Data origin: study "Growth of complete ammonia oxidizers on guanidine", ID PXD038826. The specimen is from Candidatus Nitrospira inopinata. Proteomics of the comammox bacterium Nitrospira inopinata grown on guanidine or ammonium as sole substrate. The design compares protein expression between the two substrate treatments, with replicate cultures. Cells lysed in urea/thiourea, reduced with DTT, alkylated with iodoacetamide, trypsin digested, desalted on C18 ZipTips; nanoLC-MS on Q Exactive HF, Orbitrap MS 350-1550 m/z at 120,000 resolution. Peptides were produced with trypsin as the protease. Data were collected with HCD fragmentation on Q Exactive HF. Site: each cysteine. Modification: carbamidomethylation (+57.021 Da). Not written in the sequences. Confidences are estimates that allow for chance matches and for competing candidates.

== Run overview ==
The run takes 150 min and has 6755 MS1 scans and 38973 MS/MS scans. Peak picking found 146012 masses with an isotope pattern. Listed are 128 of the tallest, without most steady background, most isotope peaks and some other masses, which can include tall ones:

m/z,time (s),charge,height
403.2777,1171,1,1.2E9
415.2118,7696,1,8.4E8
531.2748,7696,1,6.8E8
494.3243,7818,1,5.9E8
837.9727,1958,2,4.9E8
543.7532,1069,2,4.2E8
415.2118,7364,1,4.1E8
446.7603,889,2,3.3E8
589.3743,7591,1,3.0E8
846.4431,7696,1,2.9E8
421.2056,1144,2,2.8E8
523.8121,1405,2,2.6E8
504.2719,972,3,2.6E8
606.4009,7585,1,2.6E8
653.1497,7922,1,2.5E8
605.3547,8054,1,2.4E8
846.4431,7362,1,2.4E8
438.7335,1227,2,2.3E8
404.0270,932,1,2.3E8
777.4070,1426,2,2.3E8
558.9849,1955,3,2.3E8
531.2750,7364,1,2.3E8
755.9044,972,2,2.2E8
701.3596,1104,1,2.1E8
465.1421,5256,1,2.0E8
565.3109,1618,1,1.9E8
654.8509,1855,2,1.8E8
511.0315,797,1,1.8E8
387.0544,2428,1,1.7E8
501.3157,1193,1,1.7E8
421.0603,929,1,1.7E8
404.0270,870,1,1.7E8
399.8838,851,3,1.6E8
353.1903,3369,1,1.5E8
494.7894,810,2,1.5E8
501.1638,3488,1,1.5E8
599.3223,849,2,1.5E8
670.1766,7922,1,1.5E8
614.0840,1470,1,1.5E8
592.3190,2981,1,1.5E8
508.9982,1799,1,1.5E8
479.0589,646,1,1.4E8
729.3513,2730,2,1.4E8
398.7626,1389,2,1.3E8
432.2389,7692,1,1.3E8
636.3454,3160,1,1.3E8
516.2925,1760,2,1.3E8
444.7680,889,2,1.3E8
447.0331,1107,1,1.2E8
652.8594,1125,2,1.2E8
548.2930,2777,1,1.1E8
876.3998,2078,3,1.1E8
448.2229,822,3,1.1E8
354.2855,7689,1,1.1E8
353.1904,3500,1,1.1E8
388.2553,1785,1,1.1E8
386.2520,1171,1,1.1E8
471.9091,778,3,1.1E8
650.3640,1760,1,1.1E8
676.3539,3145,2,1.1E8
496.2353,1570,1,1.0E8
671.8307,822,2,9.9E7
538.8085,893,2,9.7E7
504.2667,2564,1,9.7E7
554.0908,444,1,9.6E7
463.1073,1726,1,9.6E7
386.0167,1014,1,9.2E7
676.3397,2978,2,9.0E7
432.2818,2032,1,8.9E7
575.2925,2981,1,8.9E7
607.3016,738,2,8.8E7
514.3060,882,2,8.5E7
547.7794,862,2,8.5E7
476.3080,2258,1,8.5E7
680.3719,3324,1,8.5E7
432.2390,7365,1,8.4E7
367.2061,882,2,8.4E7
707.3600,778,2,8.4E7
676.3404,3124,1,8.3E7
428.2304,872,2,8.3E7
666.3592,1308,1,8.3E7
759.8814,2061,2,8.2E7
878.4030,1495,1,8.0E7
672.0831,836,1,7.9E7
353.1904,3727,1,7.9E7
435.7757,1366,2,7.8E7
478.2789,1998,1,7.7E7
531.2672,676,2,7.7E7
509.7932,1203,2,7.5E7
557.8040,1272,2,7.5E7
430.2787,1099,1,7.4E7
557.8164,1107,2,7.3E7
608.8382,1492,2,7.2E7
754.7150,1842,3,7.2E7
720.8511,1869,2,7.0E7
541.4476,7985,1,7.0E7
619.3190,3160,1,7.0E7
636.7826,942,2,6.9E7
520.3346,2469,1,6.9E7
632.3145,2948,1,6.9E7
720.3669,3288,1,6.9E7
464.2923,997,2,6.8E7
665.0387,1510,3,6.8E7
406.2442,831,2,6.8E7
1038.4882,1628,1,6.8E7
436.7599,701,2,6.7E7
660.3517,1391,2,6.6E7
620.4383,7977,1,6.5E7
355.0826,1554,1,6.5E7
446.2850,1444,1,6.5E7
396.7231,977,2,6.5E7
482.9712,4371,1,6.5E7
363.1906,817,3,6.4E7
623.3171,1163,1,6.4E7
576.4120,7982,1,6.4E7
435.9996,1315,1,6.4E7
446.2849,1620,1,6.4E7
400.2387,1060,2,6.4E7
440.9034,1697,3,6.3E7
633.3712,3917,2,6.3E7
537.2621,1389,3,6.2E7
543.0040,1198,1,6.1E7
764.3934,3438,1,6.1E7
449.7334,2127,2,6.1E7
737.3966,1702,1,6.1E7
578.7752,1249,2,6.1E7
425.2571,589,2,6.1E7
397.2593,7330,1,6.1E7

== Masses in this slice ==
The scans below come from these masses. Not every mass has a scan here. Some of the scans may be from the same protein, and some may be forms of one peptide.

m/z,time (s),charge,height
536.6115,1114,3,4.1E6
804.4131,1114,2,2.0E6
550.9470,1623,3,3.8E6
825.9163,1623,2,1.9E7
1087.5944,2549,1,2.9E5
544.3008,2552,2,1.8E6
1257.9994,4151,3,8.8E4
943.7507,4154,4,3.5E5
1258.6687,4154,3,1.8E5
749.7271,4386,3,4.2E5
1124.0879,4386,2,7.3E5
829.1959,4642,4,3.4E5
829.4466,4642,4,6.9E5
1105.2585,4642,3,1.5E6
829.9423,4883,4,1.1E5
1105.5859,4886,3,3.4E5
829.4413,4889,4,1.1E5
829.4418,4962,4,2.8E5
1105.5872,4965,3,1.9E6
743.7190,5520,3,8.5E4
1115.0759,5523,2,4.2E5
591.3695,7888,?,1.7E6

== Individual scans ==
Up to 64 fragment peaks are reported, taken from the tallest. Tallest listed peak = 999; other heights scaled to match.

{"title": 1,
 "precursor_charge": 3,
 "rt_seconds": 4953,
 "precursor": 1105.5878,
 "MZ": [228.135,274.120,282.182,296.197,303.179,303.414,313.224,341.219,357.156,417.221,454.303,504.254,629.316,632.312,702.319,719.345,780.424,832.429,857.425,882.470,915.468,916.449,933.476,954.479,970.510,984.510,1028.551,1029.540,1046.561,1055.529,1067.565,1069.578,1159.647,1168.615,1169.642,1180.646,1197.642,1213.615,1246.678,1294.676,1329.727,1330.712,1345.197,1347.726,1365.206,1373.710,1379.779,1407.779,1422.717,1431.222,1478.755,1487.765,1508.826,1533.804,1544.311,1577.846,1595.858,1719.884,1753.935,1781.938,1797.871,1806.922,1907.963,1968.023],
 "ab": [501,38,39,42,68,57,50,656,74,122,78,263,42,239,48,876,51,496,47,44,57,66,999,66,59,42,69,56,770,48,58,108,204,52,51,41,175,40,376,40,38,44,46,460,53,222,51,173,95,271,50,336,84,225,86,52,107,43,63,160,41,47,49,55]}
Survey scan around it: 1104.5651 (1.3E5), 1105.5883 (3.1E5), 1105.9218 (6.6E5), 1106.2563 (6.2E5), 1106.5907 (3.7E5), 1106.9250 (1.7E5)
Proposed sequence: NLILN(deam)GTWRQPITSWWTSLLTLSQSNQR (confidence 0.99)
From: Putative Vitamin B12 transporter BtuB (NITINOP_2550, A0A0S4L0I7, Candidatus Nitrospira)
Assigned peaks: y2 (303.179) | y3 (417.221) | y4 (504.254) | y5 (632.312) | y6 (719.345) | y7 (832.429) | y8 (933.476) | y9 (1046.561) | y10 (1159.647) | y11 (1246.678) | y12 (1347.726) | y13 (1533.804) | y14 (1719.884) | y15 (1806.922) | y16 (1907.963) | y16 2+ (954.479) | y22 2+ (1345.197) | y23 2+ (1373.710) | y24 2+ (1431.222) | y25 2+ (1487.765) | y26 2+ (1544.311) | y27 3+ (1067.565) | b2 (228.135) | b3 (341.219) | b4 (454.303) | b9 (1069.578) | b10 (1197.642) | b12 (1407.779) | b13 (1508.826) | b14 (1595.858) | b15 (1781.938) | b16 (1968.023) | b16 2+ (984.510) | y6-NH3 (702.319) | y8-H2O (915.468) | y8-NH3 (916.449) | y9-H2O (1028.551) | y9-NH3 (1029.540) | y12-H2O (1329.727) | y23-NH3 2+ (1365.206) | y24-NH3 2+ (1422.717) | y25-H2O 2+ (1478.755) | b14-H2O (1577.846) | b15-H2O 2+ (882.470) | a3 (313.224) | a10 (1169.642) | a12 (1379.779) | a15 (1753.935) | internal SW (274.120)

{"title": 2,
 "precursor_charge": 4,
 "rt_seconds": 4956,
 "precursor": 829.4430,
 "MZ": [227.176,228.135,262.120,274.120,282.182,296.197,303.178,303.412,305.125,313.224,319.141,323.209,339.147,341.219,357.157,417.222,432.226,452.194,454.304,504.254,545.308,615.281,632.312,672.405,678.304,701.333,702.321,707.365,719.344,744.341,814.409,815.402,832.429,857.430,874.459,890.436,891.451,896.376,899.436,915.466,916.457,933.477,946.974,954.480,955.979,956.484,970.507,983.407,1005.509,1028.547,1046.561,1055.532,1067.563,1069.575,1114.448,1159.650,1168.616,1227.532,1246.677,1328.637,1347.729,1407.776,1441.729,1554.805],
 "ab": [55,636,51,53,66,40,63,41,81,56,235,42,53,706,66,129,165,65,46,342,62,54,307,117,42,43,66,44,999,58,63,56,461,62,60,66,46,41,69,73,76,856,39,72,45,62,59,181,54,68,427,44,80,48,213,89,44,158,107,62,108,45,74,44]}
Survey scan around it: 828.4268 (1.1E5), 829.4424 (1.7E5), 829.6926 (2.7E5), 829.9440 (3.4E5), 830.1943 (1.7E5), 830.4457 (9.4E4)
Same neutral mass as scan 1, in a different charge state and at about the same time. Recurring here: that scan's y7, y8, y9, y10, y11, y12, y16 2+ and y27 3+.
Proposed sequence: NLILN(deam)GTWRQPITSWWTSLLTLSQSNQR (confidence 0.90)
From: Putative Vitamin B12 transporter BtuB (NITINOP_2550, A0A0S4L0I7, Candidatus Nitrospira)
Assigned peaks: y2 (303.178) | y3 (417.222) | y4 (504.254) | y5 (632.312) | y6 (719.344) | y7 (832.429) | y8 (933.477) | y9 (1046.561) | y10 (1159.650) | y11 (1246.677) | y12 (1347.729) | y16 2+ (954.480) | y27 3+ (1067.563) | b2 (228.135) | b3 (341.219) | b4 (454.304) | b9 (1069.575) | b12 (1407.776) | y5-NH3 (615.281) | y6-H2O (701.333) | y6-NH3 (702.321) | y7-NH3 (815.402) | y8-H2O (915.466) | y8-NH3 (916.457) | y9-H2O (1028.547) | b3-H2O (323.209) | a3 (313.224) | internal LI (227.176) | internal SW (274.120)

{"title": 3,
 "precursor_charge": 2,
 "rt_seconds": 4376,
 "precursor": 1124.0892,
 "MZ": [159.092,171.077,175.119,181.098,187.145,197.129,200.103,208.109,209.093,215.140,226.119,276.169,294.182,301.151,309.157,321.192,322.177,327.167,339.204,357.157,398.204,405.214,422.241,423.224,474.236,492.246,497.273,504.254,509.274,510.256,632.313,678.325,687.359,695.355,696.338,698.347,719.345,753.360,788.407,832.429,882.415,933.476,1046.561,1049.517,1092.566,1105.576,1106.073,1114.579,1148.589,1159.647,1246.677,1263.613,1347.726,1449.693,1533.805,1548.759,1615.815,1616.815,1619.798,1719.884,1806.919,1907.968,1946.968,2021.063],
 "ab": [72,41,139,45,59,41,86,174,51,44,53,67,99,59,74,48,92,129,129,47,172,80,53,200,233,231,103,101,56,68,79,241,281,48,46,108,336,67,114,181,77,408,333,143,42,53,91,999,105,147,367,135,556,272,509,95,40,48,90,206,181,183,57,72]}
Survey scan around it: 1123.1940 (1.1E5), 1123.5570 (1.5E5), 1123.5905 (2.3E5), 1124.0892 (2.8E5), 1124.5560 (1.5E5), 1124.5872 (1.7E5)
Proposed sequence: QPITSWWTSLLTLSQSNQR as its M+1 isotope (confidence 0.99)
From: Putative Vitamin B12 transporter BtuB (NITINOP_2550, A0A0S4L0I7, Candidatus Nitrospira)
Assigned peaks: y1 (175.119) | y4 (504.254) | y5 (632.313) | y6 (719.345) | y7 (832.429) | y8 (933.476) | y9 (1046.561) | y10 (1159.647) | y11 (1246.677) | y12 (1347.726) | y13 (1533.805) | y14 (1719.884) | y15 (1806.919) | y16 (1907.968) | y17 (2021.063) | b2 (226.119) | b3 (339.204) | b2-H2O (208.109) | b2-NH3 (209.093) | b3-H2O (321.192) | b3-NH3 (322.177) | b4-H2O (422.241) | b4-NH3 (423.224) | b5-H2O (509.274) | b5-NH3 (510.256) | b6-H2O (695.355) | b6-NH3 (696.338) | b7-NH3 (882.415) | precursor-H2O 2+ (1114.579) | internal IT-CO (187.145) | internal IT-H2O (197.129) | internal IT (215.140) | imm W (159.092)

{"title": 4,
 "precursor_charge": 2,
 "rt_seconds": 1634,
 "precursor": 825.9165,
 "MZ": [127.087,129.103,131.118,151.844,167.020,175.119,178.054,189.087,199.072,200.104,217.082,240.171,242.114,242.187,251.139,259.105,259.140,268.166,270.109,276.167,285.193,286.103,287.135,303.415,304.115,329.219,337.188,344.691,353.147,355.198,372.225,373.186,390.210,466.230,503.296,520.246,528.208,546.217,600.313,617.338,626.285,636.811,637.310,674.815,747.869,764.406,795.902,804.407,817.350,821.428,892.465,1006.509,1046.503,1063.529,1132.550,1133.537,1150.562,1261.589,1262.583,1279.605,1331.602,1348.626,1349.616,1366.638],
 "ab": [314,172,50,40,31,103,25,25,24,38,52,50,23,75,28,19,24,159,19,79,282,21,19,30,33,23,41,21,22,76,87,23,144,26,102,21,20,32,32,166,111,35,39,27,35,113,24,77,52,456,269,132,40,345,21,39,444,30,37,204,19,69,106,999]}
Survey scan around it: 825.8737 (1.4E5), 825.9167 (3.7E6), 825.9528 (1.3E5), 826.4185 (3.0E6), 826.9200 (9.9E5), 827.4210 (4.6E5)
Proposed sequence: LK(carb)SESGNAGFNLNTR (confidence 0.85)
From: Putative Vitamin B12 transporter BtuB (NITINOP_2550, A0A0S4L0I7, Candidatus Nitrospira)
Assigned peaks: y1 (175.119) | y2 (276.167) | y3 (390.210) | y4 (503.296) | y5 (617.338) | y6 (764.406) | y7 (821.428) | y8 (892.465) | y9 (1006.509) | y10 (1063.529) | y11 (1150.562) | y12 (1279.605) | y13 (1366.638) | b2 (285.193) | b3 (372.225) | y2-NH3 (259.140) | y3-NH3 (373.186) | y5-NH3 (600.313) | y7-NH3 (804.407) | y10-NH3 (1046.503) | y11-H2O (1132.550) | y11-NH3 (1133.537) | y12-H2O (1261.589) | y12-NH3 (1262.583) | y13-H2O (1348.626) | y13-NH3 (1349.616) | y13-H2O 2+ (674.815) | b2-NH3 (268.166) | b3-NH3 (355.198) | internal SE-CO (189.087) | internal SE-H2O (199.072) | internal SE (217.082) | internal SGN (259.105) | internal SES-H2O (286.103) | internal SES (304.115)

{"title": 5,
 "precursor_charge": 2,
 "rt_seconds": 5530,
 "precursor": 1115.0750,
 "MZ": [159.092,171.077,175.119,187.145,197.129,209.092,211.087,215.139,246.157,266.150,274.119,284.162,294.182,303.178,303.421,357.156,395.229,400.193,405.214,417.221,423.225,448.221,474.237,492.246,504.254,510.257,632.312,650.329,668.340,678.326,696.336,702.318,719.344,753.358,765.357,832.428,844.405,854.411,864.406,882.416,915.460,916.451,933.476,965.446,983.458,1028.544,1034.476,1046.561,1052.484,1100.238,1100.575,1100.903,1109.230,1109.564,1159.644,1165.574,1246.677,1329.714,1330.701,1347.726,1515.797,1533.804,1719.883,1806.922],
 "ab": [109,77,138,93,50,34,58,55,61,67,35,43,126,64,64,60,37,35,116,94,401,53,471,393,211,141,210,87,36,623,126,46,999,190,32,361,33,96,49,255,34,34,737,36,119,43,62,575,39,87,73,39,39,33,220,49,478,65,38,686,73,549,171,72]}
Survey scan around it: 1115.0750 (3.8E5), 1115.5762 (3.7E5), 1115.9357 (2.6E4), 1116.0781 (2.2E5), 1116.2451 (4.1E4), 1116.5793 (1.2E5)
Against scan 1, the neutral mass is about 1085.61 Da lighter. The peaks in common include scan 1's y8, y9, y10, y11, y12, y13, y14 and y15. Shifted by that mass: that scan's b13 to 423.225 (b4 here), b14 to 510.257 (b5 here), b15 to 696.336 (b6 here), b16 to 882.416 (b7 here).
Proposed sequence: (pyro)-QPITSWWTSLLTLSQSNQR (confidence 0.99)
From: Putative Vitamin B12 transporter BtuB (NITINOP_2550, A0A0S4L0I7, Candidatus Nitrospira)
Assigned peaks: y1 (175.119) | y2 (303.178) | y3 (417.221) | y4 (504.254) | y5 (632.312) | y6 (719.344) | y7 (832.428) | y8 (933.476) | y9 (1046.561) | y10 (1159.644) | y11 (1246.677) | y12 (1347.726) | y13 (1533.804) | y14 (1719.883) | y15 (1806.922) | b2 (209.092) | b4 (423.225) | b5 (510.257) | b6 (696.336) | b7 (882.416) | b8 (983.458) | y3-NH3 (400.193) | y6-NH3 (702.318) | y8-H2O (915.460) | y8-NH3 (916.451) | y9-H2O (1028.544) | y12-H2O (1329.714) | y12-NH3 (1330.701) | y13-H2O (1515.797) | b4-H2O (405.214) | b5-H2O (492.246) | b6-H2O (678.326) | b7-H2O (864.406) | b8-H2O (965.446) | b9-H2O (1052.484) | b10-H2O (1165.574) | a3 (294.182) | a4 (395.229) | a6 (668.340) | internal IT-CO (187.145) | internal IT-H2O (197.129) | internal IT (215.139) | internal SW (274.119) | imm W (159.092)

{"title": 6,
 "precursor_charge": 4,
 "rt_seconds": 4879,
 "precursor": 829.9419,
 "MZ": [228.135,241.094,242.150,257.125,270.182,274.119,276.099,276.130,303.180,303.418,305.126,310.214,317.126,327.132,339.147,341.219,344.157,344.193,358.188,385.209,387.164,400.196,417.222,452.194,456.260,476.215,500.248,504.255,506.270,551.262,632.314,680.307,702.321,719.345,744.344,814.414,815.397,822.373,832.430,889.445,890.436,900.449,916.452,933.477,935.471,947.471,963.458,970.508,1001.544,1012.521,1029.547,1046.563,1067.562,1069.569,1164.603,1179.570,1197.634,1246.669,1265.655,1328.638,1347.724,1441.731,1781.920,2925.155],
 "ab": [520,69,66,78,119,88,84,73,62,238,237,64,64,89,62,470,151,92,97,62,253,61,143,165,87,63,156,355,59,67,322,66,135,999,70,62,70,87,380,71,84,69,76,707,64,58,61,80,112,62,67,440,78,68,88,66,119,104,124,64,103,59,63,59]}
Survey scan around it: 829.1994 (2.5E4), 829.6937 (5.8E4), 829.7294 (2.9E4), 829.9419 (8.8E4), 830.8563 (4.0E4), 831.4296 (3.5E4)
Proposed sequence: NLILN(deam)GTWRQPITSWWTSLLTLSQSNQR as its M+2 isotope (confidence 0.90)
From: Putative Vitamin B12 transporter BtuB (NITINOP_2550, A0A0S4L0I7, Candidatus Nitrospira)
Assigned peaks: y2 (303.180) | y3 (417.222) | y4 (504.255) | y5 (632.314) | y6 (719.345) | y7 (832.430) | y8 (933.477) | y9 (1046.563) | y11 (1246.669) | y12 (1347.724) | y27 3+ (1067.562) | b2 (228.135) | b3 (341.219) | b10 (1197.634) | b15 (1781.920) | y3-NH3 (400.196) | y6-NH3 (702.321) | y7-H2O (814.414) | y7-NH3 (815.397) | y8-NH3 (916.452) | internal SW (274.119)

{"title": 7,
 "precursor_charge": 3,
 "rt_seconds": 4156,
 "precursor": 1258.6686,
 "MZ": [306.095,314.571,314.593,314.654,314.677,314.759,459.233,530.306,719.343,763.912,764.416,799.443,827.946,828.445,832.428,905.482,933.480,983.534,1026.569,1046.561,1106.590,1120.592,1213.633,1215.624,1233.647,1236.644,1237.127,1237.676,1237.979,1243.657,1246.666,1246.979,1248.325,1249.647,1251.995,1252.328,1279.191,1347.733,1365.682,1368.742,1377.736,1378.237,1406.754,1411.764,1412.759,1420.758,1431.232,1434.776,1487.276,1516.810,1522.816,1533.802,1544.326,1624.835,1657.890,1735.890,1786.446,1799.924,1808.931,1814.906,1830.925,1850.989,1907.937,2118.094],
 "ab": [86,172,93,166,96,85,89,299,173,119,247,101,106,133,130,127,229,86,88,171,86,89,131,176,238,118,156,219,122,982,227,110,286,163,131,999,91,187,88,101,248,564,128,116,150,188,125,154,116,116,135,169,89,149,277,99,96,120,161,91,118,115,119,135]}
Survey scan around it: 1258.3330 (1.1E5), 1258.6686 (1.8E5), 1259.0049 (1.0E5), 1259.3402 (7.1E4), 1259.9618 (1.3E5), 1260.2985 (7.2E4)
Proposed sequence: STNRNLILNGTWRQPITSWWTSLLTLSQSNQR as its M+2 isotope (confidence 0.80); STNRNLILNGTWRQ(deam)PITSWWTSLLTLSQSNQR as its M+1 isotope (confidence 0.10)
The 1 Da shift has two readings: isotope or deamidation.
From: Putative Vitamin B12 transporter BtuB (NITINOP_2550, A0A0S4L0I7, Candidatus Nitrospira)
Assigned peaks (first sequence): y6 (719.343) | y7 (832.428) | y8 (933.480) | y9 (1046.561) | y11 (1246.666) | y12 (1347.733) | y13 (1533.802) | y18 (2118.094) | y25 2+ (1487.276) | b4 (459.233) | b7 (799.443) | b9 (1026.569) | b13 2+ (763.912) | b14 2+ (827.946) | b17 2+ (983.534) | precursor-H2O 3+ (1251.995) | precursor-NH3 3+ (1252.328) | b13 2+ 13C (764.416) | b14 2+ 13C (828.445)

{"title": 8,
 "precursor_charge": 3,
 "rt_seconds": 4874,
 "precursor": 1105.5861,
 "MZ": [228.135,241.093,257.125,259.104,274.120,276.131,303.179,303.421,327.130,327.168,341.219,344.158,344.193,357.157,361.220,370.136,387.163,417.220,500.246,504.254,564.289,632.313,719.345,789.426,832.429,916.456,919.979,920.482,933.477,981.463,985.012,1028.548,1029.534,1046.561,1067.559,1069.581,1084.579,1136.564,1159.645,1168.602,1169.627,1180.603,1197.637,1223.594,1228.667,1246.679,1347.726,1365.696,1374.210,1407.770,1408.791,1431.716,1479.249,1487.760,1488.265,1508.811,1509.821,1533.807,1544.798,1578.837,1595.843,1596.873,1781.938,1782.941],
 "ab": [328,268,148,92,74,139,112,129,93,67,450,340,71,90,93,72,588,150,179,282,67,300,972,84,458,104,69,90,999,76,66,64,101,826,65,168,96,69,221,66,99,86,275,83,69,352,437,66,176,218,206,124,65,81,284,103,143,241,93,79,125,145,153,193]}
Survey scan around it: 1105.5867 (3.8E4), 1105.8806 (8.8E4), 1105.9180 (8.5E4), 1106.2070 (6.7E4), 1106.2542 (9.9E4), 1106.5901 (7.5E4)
Same precursor as scan 1. Recurring here: that scan's y7, y8, y9, y10, y11, y12, y13 and y25 2+.
Proposed sequence: NLILN(deam)GTWRQPITSWWTSLLTLSQSNQR (confidence 0.90)
From: Putative Vitamin B12 transporter BtuB (NITINOP_2550, A0A0S4L0I7, Candidatus Nitrospira)
Assigned peaks: y2 (303.179) | y3 (417.220) | y4 (504.254) | y5 (632.313) | y6 (719.345) | y7 (832.429) | y8 (933.477) | y9 (1046.561) | y10 (1159.645) | y11 (1246.679) | y12 (1347.726) | y13 (1533.807) | y25 2+ (1487.760) | b2 (228.135) | b3 (341.219) | b9 (1069.581) | b10 (1197.637) | b12 (1407.770) | b15 (1781.938) | y8-NH3 (916.456) | y9-H2O (1028.548) | y9-NH3 (1029.534) | y11-H2O (1228.667) | y25-NH3 2+ (1479.249) | b10-NH3 (1180.603) | b14-NH3 (1578.837) | b14-H2O 2+ (789.426) | internal SW (274.120) | b15 13C (1782.941)

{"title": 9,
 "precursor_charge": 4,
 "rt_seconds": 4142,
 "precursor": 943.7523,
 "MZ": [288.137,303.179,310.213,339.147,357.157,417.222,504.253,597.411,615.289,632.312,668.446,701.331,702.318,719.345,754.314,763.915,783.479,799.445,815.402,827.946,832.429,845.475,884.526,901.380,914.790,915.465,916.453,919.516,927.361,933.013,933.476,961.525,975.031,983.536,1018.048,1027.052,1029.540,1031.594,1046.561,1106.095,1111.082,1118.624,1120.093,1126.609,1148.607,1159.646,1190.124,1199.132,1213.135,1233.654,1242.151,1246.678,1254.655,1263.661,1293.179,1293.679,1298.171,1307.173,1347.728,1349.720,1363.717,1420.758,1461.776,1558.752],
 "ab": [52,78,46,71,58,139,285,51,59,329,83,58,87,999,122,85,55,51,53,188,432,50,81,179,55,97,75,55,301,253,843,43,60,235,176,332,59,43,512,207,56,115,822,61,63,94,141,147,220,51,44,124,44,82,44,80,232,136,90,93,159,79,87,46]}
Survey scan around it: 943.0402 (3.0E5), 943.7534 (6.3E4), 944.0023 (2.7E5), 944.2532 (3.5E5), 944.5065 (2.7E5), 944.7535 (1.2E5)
Relative to scan 2, this peptide measures about 457.24 Da heavier. The peaks in common include scan 2's y5, y6, y7, y8, y9, y10, y11 and y12.
Proposed sequence: STNRNLILNGTWRQPITSWWTSLLTLSQSNQR (confidence 0.99)
From: Putative Vitamin B12 transporter BtuB (NITINOP_2550, A0A0S4L0I7, Candidatus Nitrospira)
Assigned peaks: y2 (303.179) | y3 (417.222) | y4 (504.253) | y5 (632.312) | y6 (719.345) | y7 (832.429) | y8 (933.476) | y9 (1046.561) | y10 (1159.646) | y11 (1246.678) | y12 (1347.728) | y26 3+ (1029.540) | b7 (799.445) | b13 2+ (763.915) | b14 2+ (827.946) | b16 2+ (933.013) | b17 2+ (983.536) | b18 2+ (1027.052) | b19 2+ (1120.093) | b20 2+ (1213.135) | b21 2+ (1263.661) | b22 2+ (1307.173) | b23 2+ (1363.717) | y5-NH3 (615.289) | y6-H2O (701.331) | y6-NH3 (702.318) | y7-NH3 (815.402) | y8-H2O (915.465) | y8-NH3 (916.453) | b17-NH3 2+ (975.031) | b18-H2O 2+ (1018.048) | b19-H2O 2+ (1111.082) | b21-H2O 2+ (1254.655) | b22-H2O 2+ (1298.171) | b25-H2O 2+ (1461.776) | internal TW (288.137)

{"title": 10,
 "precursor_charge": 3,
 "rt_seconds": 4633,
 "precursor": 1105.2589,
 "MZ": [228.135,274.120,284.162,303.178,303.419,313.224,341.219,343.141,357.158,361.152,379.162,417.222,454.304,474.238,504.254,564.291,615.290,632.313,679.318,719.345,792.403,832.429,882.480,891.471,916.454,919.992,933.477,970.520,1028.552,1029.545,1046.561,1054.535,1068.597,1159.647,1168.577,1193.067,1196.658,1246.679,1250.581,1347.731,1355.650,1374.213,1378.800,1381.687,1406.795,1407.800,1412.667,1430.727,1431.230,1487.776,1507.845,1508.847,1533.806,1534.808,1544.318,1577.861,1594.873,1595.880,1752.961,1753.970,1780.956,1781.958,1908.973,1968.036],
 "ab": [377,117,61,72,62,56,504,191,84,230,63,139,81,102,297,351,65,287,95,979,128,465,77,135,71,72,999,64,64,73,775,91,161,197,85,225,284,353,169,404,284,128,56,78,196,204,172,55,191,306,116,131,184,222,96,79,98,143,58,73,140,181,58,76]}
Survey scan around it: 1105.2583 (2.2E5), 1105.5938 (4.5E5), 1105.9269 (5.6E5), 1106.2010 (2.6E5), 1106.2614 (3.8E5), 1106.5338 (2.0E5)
Relative to scan 8, this peptide measures about 0.98 Da lighter. The peaks in common include that scan's y6, y7, y8, y9, y10, y11, y12 and y13. Moved by the same mass: that scan's b9 to 1068.597, b10 to 1196.658, b12 to 1406.795, b15 to 1780.956.
Proposed sequence: NLILNGTWRQPITSWWTSLLTLSQSNQR (confidence 0.99)
From: Putative Vitamin B12 transporter BtuB (NITINOP_2550, A0A0S4L0I7, Candidatus Nitrospira)
Assigned peaks: y2 (303.178) | y3 (417.222) | y4 (504.254) | y5 (632.313) | y6 (719.345) | y7 (832.429) | y8 (933.477) | y9 (1046.561) | y10 (1159.647) | y11 (1246.679) | y12 (1347.731) | y13 (1533.806) | y24 2+ (1430.727) | y26 3+ (1029.545) | b2 (228.135) | b3 (341.219) | b4 (454.304) | b9 (1068.597) | b10 (1196.658) | b12 (1406.795) | b13 (1507.845) | b14 (1594.873) | b15 (1780.956) | y5-NH3 (615.290) | y8-NH3 (916.454) | y9-H2O (1028.552) | y26-H2O 2+ (1534.808) | b14-NH3 (1577.861) | a3 (313.224) | a12 (1378.800) | a15 (1752.961) | internal SW (274.120) | b12 13C (1407.800) | b13 13C (1508.847) | b14 13C (1595.880) | a15 13C (1753.970) | b15 13C (1781.958)

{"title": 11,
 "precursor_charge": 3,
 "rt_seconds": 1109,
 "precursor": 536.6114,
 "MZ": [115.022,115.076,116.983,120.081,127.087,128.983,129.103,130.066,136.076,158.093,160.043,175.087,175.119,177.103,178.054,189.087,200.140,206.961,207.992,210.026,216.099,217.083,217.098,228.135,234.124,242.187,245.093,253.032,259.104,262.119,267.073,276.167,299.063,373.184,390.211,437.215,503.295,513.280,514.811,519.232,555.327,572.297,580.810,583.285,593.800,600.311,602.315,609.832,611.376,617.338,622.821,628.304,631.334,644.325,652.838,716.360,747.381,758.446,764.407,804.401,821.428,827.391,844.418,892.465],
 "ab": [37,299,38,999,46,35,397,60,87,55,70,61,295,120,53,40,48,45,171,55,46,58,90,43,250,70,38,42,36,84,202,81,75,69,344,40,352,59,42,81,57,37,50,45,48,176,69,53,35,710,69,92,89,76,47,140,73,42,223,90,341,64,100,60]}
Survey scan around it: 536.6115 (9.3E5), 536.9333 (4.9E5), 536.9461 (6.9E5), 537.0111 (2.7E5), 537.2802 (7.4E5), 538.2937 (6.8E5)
Compared with scan 4, this peptide measures about 43.01 Da lighter. The peaks in common include scan 4's y1, y2, y3, y4, y5, y6, y7 and y8. Shifted by that mass: that scan's b2 to 242.187.
Proposed sequence: LKSESGNAGFNLNTR (confidence 0.98)
From: Putative Vitamin B12 transporter BtuB (NITINOP_2550, A0A0S4L0I7, Candidatus Nitrospira)
Assigned peaks: y1 (175.119) | y2 (276.167) | y3 (390.211) | y4 (503.295) | y5 (617.338) | y6 (764.407) | y7 (821.428) | y8 (892.465) | b2 (242.187) | b6 (602.315) | b7 (716.360) | b9 (844.418) | y1-NH3 (158.093) | y3-NH3 (373.184) | y5-NH3 (600.311) | y6-NH3 (747.381) | y7-NH3 (804.401) | b9-NH3 (827.391) | internal SE-CO (189.087) | internal NL-CO (200.140) | internal NT (216.099) | internal SE (217.083) | internal NL (228.135) | internal FN-CO (234.124) | internal SGN (259.104) | internal FN (262.119) | imm F (120.081)

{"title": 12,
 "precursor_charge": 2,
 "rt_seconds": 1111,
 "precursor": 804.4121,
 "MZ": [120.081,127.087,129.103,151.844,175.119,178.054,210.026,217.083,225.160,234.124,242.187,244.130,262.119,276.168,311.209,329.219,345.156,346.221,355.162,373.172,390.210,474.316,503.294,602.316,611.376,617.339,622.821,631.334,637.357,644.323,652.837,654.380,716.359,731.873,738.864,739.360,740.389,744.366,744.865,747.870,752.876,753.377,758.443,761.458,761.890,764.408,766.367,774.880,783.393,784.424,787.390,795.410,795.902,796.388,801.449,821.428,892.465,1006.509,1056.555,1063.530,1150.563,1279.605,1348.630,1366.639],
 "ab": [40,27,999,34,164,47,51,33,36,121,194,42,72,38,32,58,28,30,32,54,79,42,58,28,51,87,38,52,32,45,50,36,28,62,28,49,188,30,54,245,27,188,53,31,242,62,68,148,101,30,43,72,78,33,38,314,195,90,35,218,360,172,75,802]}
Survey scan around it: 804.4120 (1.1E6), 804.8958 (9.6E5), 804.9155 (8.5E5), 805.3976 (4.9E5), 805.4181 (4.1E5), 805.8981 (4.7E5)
The same neutral mass as scan 11, at another charge and at about the same time. The peaks in common include that scan's y1, y2, y3, y4, y5, y6, y7 and y8.
Proposed sequence: LKSESGNAGFNLNTR (confidence 0.99)
From: Putative Vitamin B12 transporter BtuB (NITINOP_2550, A0A0S4L0I7, Candidatus Nitrospira)
Assigned peaks: y1 (175.119) | y2 (276.168) | y3 (390.210) | y4 (503.294) | y5 (617.339) | y6 (764.408) | y7 (821.428) | y8 (892.465) | y9 (1006.509) | y10 (1063.530) | y11 (1150.563) | y12 (1279.605) | y13 (1366.639) | y14 2+ (747.870) | b2 (242.187) | b3 (329.219) | b6 (602.316) | b7 (716.359) | b8 (787.390) | y13-H2O (1348.630) | y14-H2O 2+ (738.864) | y14-NH3 2+ (739.360) | b2-NH3 (225.160) | b3-H2O (311.209) | precursor-H2O 2+ (795.410) | precursor-NH3 2+ (795.902) | internal SE (217.083) | internal FN-CO (234.124) | internal FN (262.119) | imm F (120.081)

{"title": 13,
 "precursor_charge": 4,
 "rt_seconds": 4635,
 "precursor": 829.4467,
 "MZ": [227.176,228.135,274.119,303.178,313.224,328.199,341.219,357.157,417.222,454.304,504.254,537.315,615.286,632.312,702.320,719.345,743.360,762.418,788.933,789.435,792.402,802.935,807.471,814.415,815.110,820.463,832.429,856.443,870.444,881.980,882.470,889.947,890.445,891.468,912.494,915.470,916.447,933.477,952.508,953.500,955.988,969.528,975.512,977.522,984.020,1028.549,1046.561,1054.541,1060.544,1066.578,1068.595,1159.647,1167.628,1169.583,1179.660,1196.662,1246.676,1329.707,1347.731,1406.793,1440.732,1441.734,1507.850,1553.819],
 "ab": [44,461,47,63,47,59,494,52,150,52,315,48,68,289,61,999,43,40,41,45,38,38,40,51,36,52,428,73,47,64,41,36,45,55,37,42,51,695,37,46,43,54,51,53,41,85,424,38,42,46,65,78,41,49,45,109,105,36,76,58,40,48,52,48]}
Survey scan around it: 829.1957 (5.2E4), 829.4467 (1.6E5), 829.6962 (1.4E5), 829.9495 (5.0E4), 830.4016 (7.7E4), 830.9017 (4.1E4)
Proposed sequence: NLILNGTWRQPITSWWTSLLTLSQSNQR as its M+1 isotope (confidence 0.99)
From: Putative Vitamin B12 transporter BtuB (NITINOP_2550, A0A0S4L0I7, Candidatus Nitrospira)
Assigned peaks: y2 (303.178) | y3 (417.222) | y4 (504.254) | y5 (632.312) | y6 (719.345) | y7 (832.429) | y8 (933.477) | y9 (1046.561) | y10 (1159.647) | y11 (1246.676) | y12 (1347.731) | b2 (228.135) | b3 (341.219) | b4 (454.304) | b8 (912.494) | b9 (1068.595) | b10 (1196.662) | b12 (1406.793) | b13 (1507.850) | b16 2+ (984.020) | y5-NH3 (615.286) | y6-NH3 (702.320) | y7-H2O (814.415) | y8-H2O (915.470) | y8-NH3 (916.447) | y9-H2O (1028.549) | y12-H2O (1329.707) | b14-H2O 2+ (788.933) | b15-H2O 2+ (881.980) | b15-NH3 2+ (882.470) | b16-NH3 2+ (975.512) | a3 (313.224) | internal LI (227.176) | internal SW (274.119) | b14-H2O 2+ 13C (789.435)

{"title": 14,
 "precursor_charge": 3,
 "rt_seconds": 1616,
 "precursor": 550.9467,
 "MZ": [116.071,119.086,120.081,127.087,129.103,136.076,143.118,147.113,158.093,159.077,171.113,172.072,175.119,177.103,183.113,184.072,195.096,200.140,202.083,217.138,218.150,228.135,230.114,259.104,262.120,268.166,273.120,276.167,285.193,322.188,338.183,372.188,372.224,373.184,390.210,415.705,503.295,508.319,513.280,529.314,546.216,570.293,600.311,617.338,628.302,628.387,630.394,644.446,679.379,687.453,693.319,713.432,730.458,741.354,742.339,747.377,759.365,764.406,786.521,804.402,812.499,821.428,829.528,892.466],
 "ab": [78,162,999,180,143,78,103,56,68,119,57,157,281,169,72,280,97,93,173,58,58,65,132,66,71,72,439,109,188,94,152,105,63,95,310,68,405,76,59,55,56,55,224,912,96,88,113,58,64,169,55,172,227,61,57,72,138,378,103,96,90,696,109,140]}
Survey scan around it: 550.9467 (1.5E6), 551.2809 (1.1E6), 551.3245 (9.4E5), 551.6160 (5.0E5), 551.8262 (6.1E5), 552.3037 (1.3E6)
The same neutral mass as scan 4, at another charge and at about the same time. Shared peaks include that scan's y1, y2, y3, y4, y5, y6, y7 and y8.
Proposed sequence: LK(carb)SESGNAGFNLNTR (confidence 0.60); (carb)-LKSESGNAGFNLNTR (confidence 0.25)
Same sequence; the site is what is uncertain.
From: Putative Vitamin B12 transporter BtuB (NITINOP_2550, A0A0S4L0I7, Candidatus Nitrospira)
Assigned peaks (first sequence): y1 (175.119) | y2 (276.167) | y3 (390.210) | y4 (503.295) | y5 (617.338) | y6 (764.406) | y7 (821.428) | y8 (892.466) | b2 (285.193) | b3 (372.224) | b7 (759.365) | b8 2+ (415.705) | y1-NH3 (158.093) | y3-NH3 (373.184) | y5-NH3 (600.311) | y6-NH3 (747.377) | y7-NH3 (804.402) | b2-NH3 (268.166) | b5-H2O (570.293) | b7-H2O (741.354) | b7-NH3 (742.339) | internal GN (172.072) | internal NL-CO (200.140) | internal NL (228.135) | internal SGN (259.104) | internal FN (262.120) | imm F (120.081)

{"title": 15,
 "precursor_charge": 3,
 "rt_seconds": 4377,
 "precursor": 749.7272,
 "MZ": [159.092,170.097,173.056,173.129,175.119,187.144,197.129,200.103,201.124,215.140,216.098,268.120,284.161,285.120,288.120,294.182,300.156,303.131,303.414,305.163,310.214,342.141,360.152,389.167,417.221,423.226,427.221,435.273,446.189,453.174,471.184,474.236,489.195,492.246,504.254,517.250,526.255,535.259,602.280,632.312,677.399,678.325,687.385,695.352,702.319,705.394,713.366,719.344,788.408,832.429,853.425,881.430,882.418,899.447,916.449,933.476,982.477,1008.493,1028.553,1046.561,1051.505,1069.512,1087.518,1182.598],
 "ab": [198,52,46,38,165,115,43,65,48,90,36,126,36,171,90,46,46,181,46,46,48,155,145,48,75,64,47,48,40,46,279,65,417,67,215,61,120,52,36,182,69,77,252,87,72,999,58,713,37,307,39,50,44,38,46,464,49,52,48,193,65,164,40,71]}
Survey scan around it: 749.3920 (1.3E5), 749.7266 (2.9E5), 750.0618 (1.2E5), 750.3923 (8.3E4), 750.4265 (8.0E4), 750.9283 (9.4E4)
Proposed sequence: QPITSWWTSLLTLSQSNQR as its M+1 isotope (confidence 0.99)
From: Putative Vitamin B12 transporter BtuB (NITINOP_2550, A0A0S4L0I7, Candidatus Nitrospira)
Assigned peaks: y1 (175.119) | y3 (417.221) | y4 (504.254) | y5 (632.312) | y6 (719.344) | y7 (832.429) | y8 (933.476) | y9 (1046.561) | b6 (713.366) | b7 (899.447) | b9 (1087.518) | y6-NH3 (702.319) | y8-NH3 (916.449) | y9-H2O (1028.553) | b4-NH3 (423.226) | b6-H2O (695.352) | b7-H2O (881.430) | b7-NH3 (882.418) | b8-H2O (982.477) | b9-H2O (1069.512) | b10-H2O (1182.598) | internal SL-CO (173.129) | internal IT-CO (187.144) | internal IT-H2O (197.129) | internal SL (201.124) | internal IT (215.140) | internal SQ (216.098) | internal SQS-H2O (285.120) | internal SQS (303.131) | imm W (159.092)

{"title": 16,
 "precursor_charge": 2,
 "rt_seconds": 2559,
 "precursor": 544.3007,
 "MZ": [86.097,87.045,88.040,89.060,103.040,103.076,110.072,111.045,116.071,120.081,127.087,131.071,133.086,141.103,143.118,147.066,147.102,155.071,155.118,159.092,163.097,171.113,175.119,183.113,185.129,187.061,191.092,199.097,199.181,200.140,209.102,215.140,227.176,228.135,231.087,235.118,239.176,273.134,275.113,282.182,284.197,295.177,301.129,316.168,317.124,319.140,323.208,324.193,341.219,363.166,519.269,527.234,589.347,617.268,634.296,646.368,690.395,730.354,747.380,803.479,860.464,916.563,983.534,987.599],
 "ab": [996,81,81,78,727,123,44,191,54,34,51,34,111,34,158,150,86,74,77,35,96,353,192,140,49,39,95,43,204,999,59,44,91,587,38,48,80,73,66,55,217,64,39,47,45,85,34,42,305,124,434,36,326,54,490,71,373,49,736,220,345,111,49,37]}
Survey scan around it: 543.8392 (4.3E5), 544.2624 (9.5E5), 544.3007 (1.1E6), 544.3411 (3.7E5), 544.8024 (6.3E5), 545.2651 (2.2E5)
Proposed sequence: NLILN(deam)GTWR (confidence 0.99)
From: Putative Vitamin B12 transporter BtuB (NITINOP_2550, A0A0S4L0I7, Candidatus Nitrospira)
Assigned peaks: y1 (175.119) | y4 (519.269) | y5 (634.296) | y6 (747.380) | y7 (860.464) | b2 (228.135) | b3 (341.219) | y5-NH3 (617.268) | y6-NH3 (730.354) | b3-H2O (323.208) | b3-NH3 (324.193) | a2 (200.140) | internal LI-CO (199.181) | internal LI (227.176) | imm L/I (86.097) | imm W (159.092)

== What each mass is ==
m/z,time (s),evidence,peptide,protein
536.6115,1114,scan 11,LKSESGNAGFNLNTR,Putative Vitamin B12 transporter BtuB (A0A0S4L0I7)
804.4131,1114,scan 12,LKSESGNAGFNLNTR,Putative Vitamin B12 transporter BtuB (A0A0S4L0I7)
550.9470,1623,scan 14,LK(carb)SESGNAGFNLNTR (site uncertain),Putative Vitamin B12 transporter BtuB (A0A0S4L0I7)
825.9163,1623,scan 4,LK(carb)SESGNAGFNLNTR,Putative Vitamin B12 transporter BtuB (A0A0S4L0I7)
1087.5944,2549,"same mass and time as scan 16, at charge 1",NLILN(deam)GTWR,Putative Vitamin B12 transporter BtuB (A0A0S4L0I7)
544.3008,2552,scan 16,NLILN(deam)GTWR,Putative Vitamin B12 transporter BtuB (A0A0S4L0I7)
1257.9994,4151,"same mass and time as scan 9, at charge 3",STNRNLILNGTWRQPITSWWTSLLTLSQSNQR,Putative Vitamin B12 transporter BtuB (A0A0S4L0I7)
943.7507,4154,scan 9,STNRNLILNGTWRQPITSWWTSLLTLSQSNQR,Putative Vitamin B12 transporter BtuB (A0A0S4L0I7)
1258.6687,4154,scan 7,STNRNLILNGTWRQPITSWWTSLLTLSQSNQR as its M+2 isotope (uncertain),Putative Vitamin B12 transporter BtuB (A0A0S4L0I7)
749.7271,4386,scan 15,QPITSWWTSLLTLSQSNQR as its M+1 isotope,Putative Vitamin B12 transporter BtuB (A0A0S4L0I7)
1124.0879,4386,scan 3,QPITSWWTSLLTLSQSNQR as its M+1 isotope,Putative Vitamin B12 transporter BtuB (A0A0S4L0I7)
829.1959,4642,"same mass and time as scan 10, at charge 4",NLILNGTWRQPITSWWTSLLTLSQSNQR,Putative Vitamin B12 transporter BtuB (A0A0S4L0I7)
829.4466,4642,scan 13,NLILNGTWRQPITSWWTSLLTLSQSNQR as its M+1 isotope,Putative Vitamin B12 transporter BtuB (A0A0S4L0I7)
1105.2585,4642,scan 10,NLILNGTWRQPITSWWTSLLTLSQSNQR,Putative Vitamin B12 transporter BtuB (A0A0S4L0I7)
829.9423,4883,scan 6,NLILN(deam)GTWRQPITSWWTSLLTLSQSNQR as its M+2 isotope,Putative Vitamin B12 transporter BtuB (A0A0S4L0I7)
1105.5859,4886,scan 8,NLILN(deam)GTWRQPITSWWTSLLTLSQSNQR,Putative Vitamin B12 transporter BtuB (A0A0S4L0I7)
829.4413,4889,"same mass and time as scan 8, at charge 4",NLILN(deam)GTWRQPITSWWTSLLTLSQSNQR,Putative Vitamin B12 transporter BtuB (A0A0S4L0I7)
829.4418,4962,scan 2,NLILN(deam)GTWRQPITSWWTSLLTLSQSNQR,Putative Vitamin B12 transporter BtuB (A0A0S4L0I7)
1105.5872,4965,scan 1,NLILN(deam)GTWRQPITSWWTSLLTLSQSNQR,Putative Vitamin B12 transporter BtuB (A0A0S4L0I7)
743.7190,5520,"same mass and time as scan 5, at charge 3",(pyro)-QPITSWWTSLLTLSQSNQR,Putative Vitamin B12 transporter BtuB (A0A0S4L0I7)
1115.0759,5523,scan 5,(pyro)-QPITSWWTSLLTLSQSNQR,Putative Vitamin B12 transporter BtuB (A0A0S4L0I7)
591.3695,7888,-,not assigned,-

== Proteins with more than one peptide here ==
- Scans 1, 2, 3, 4, 5, 6, 7, 8, 9, 10, 11, 12, 13, 14, 15 and 16: 5 peptides of Putative Vitamin B12 transporter BtuB (NITINOP_2550, A0A0S4L0I7, Candidatus Nitrospira). These scans cover residues 279-325 of its 680 residues.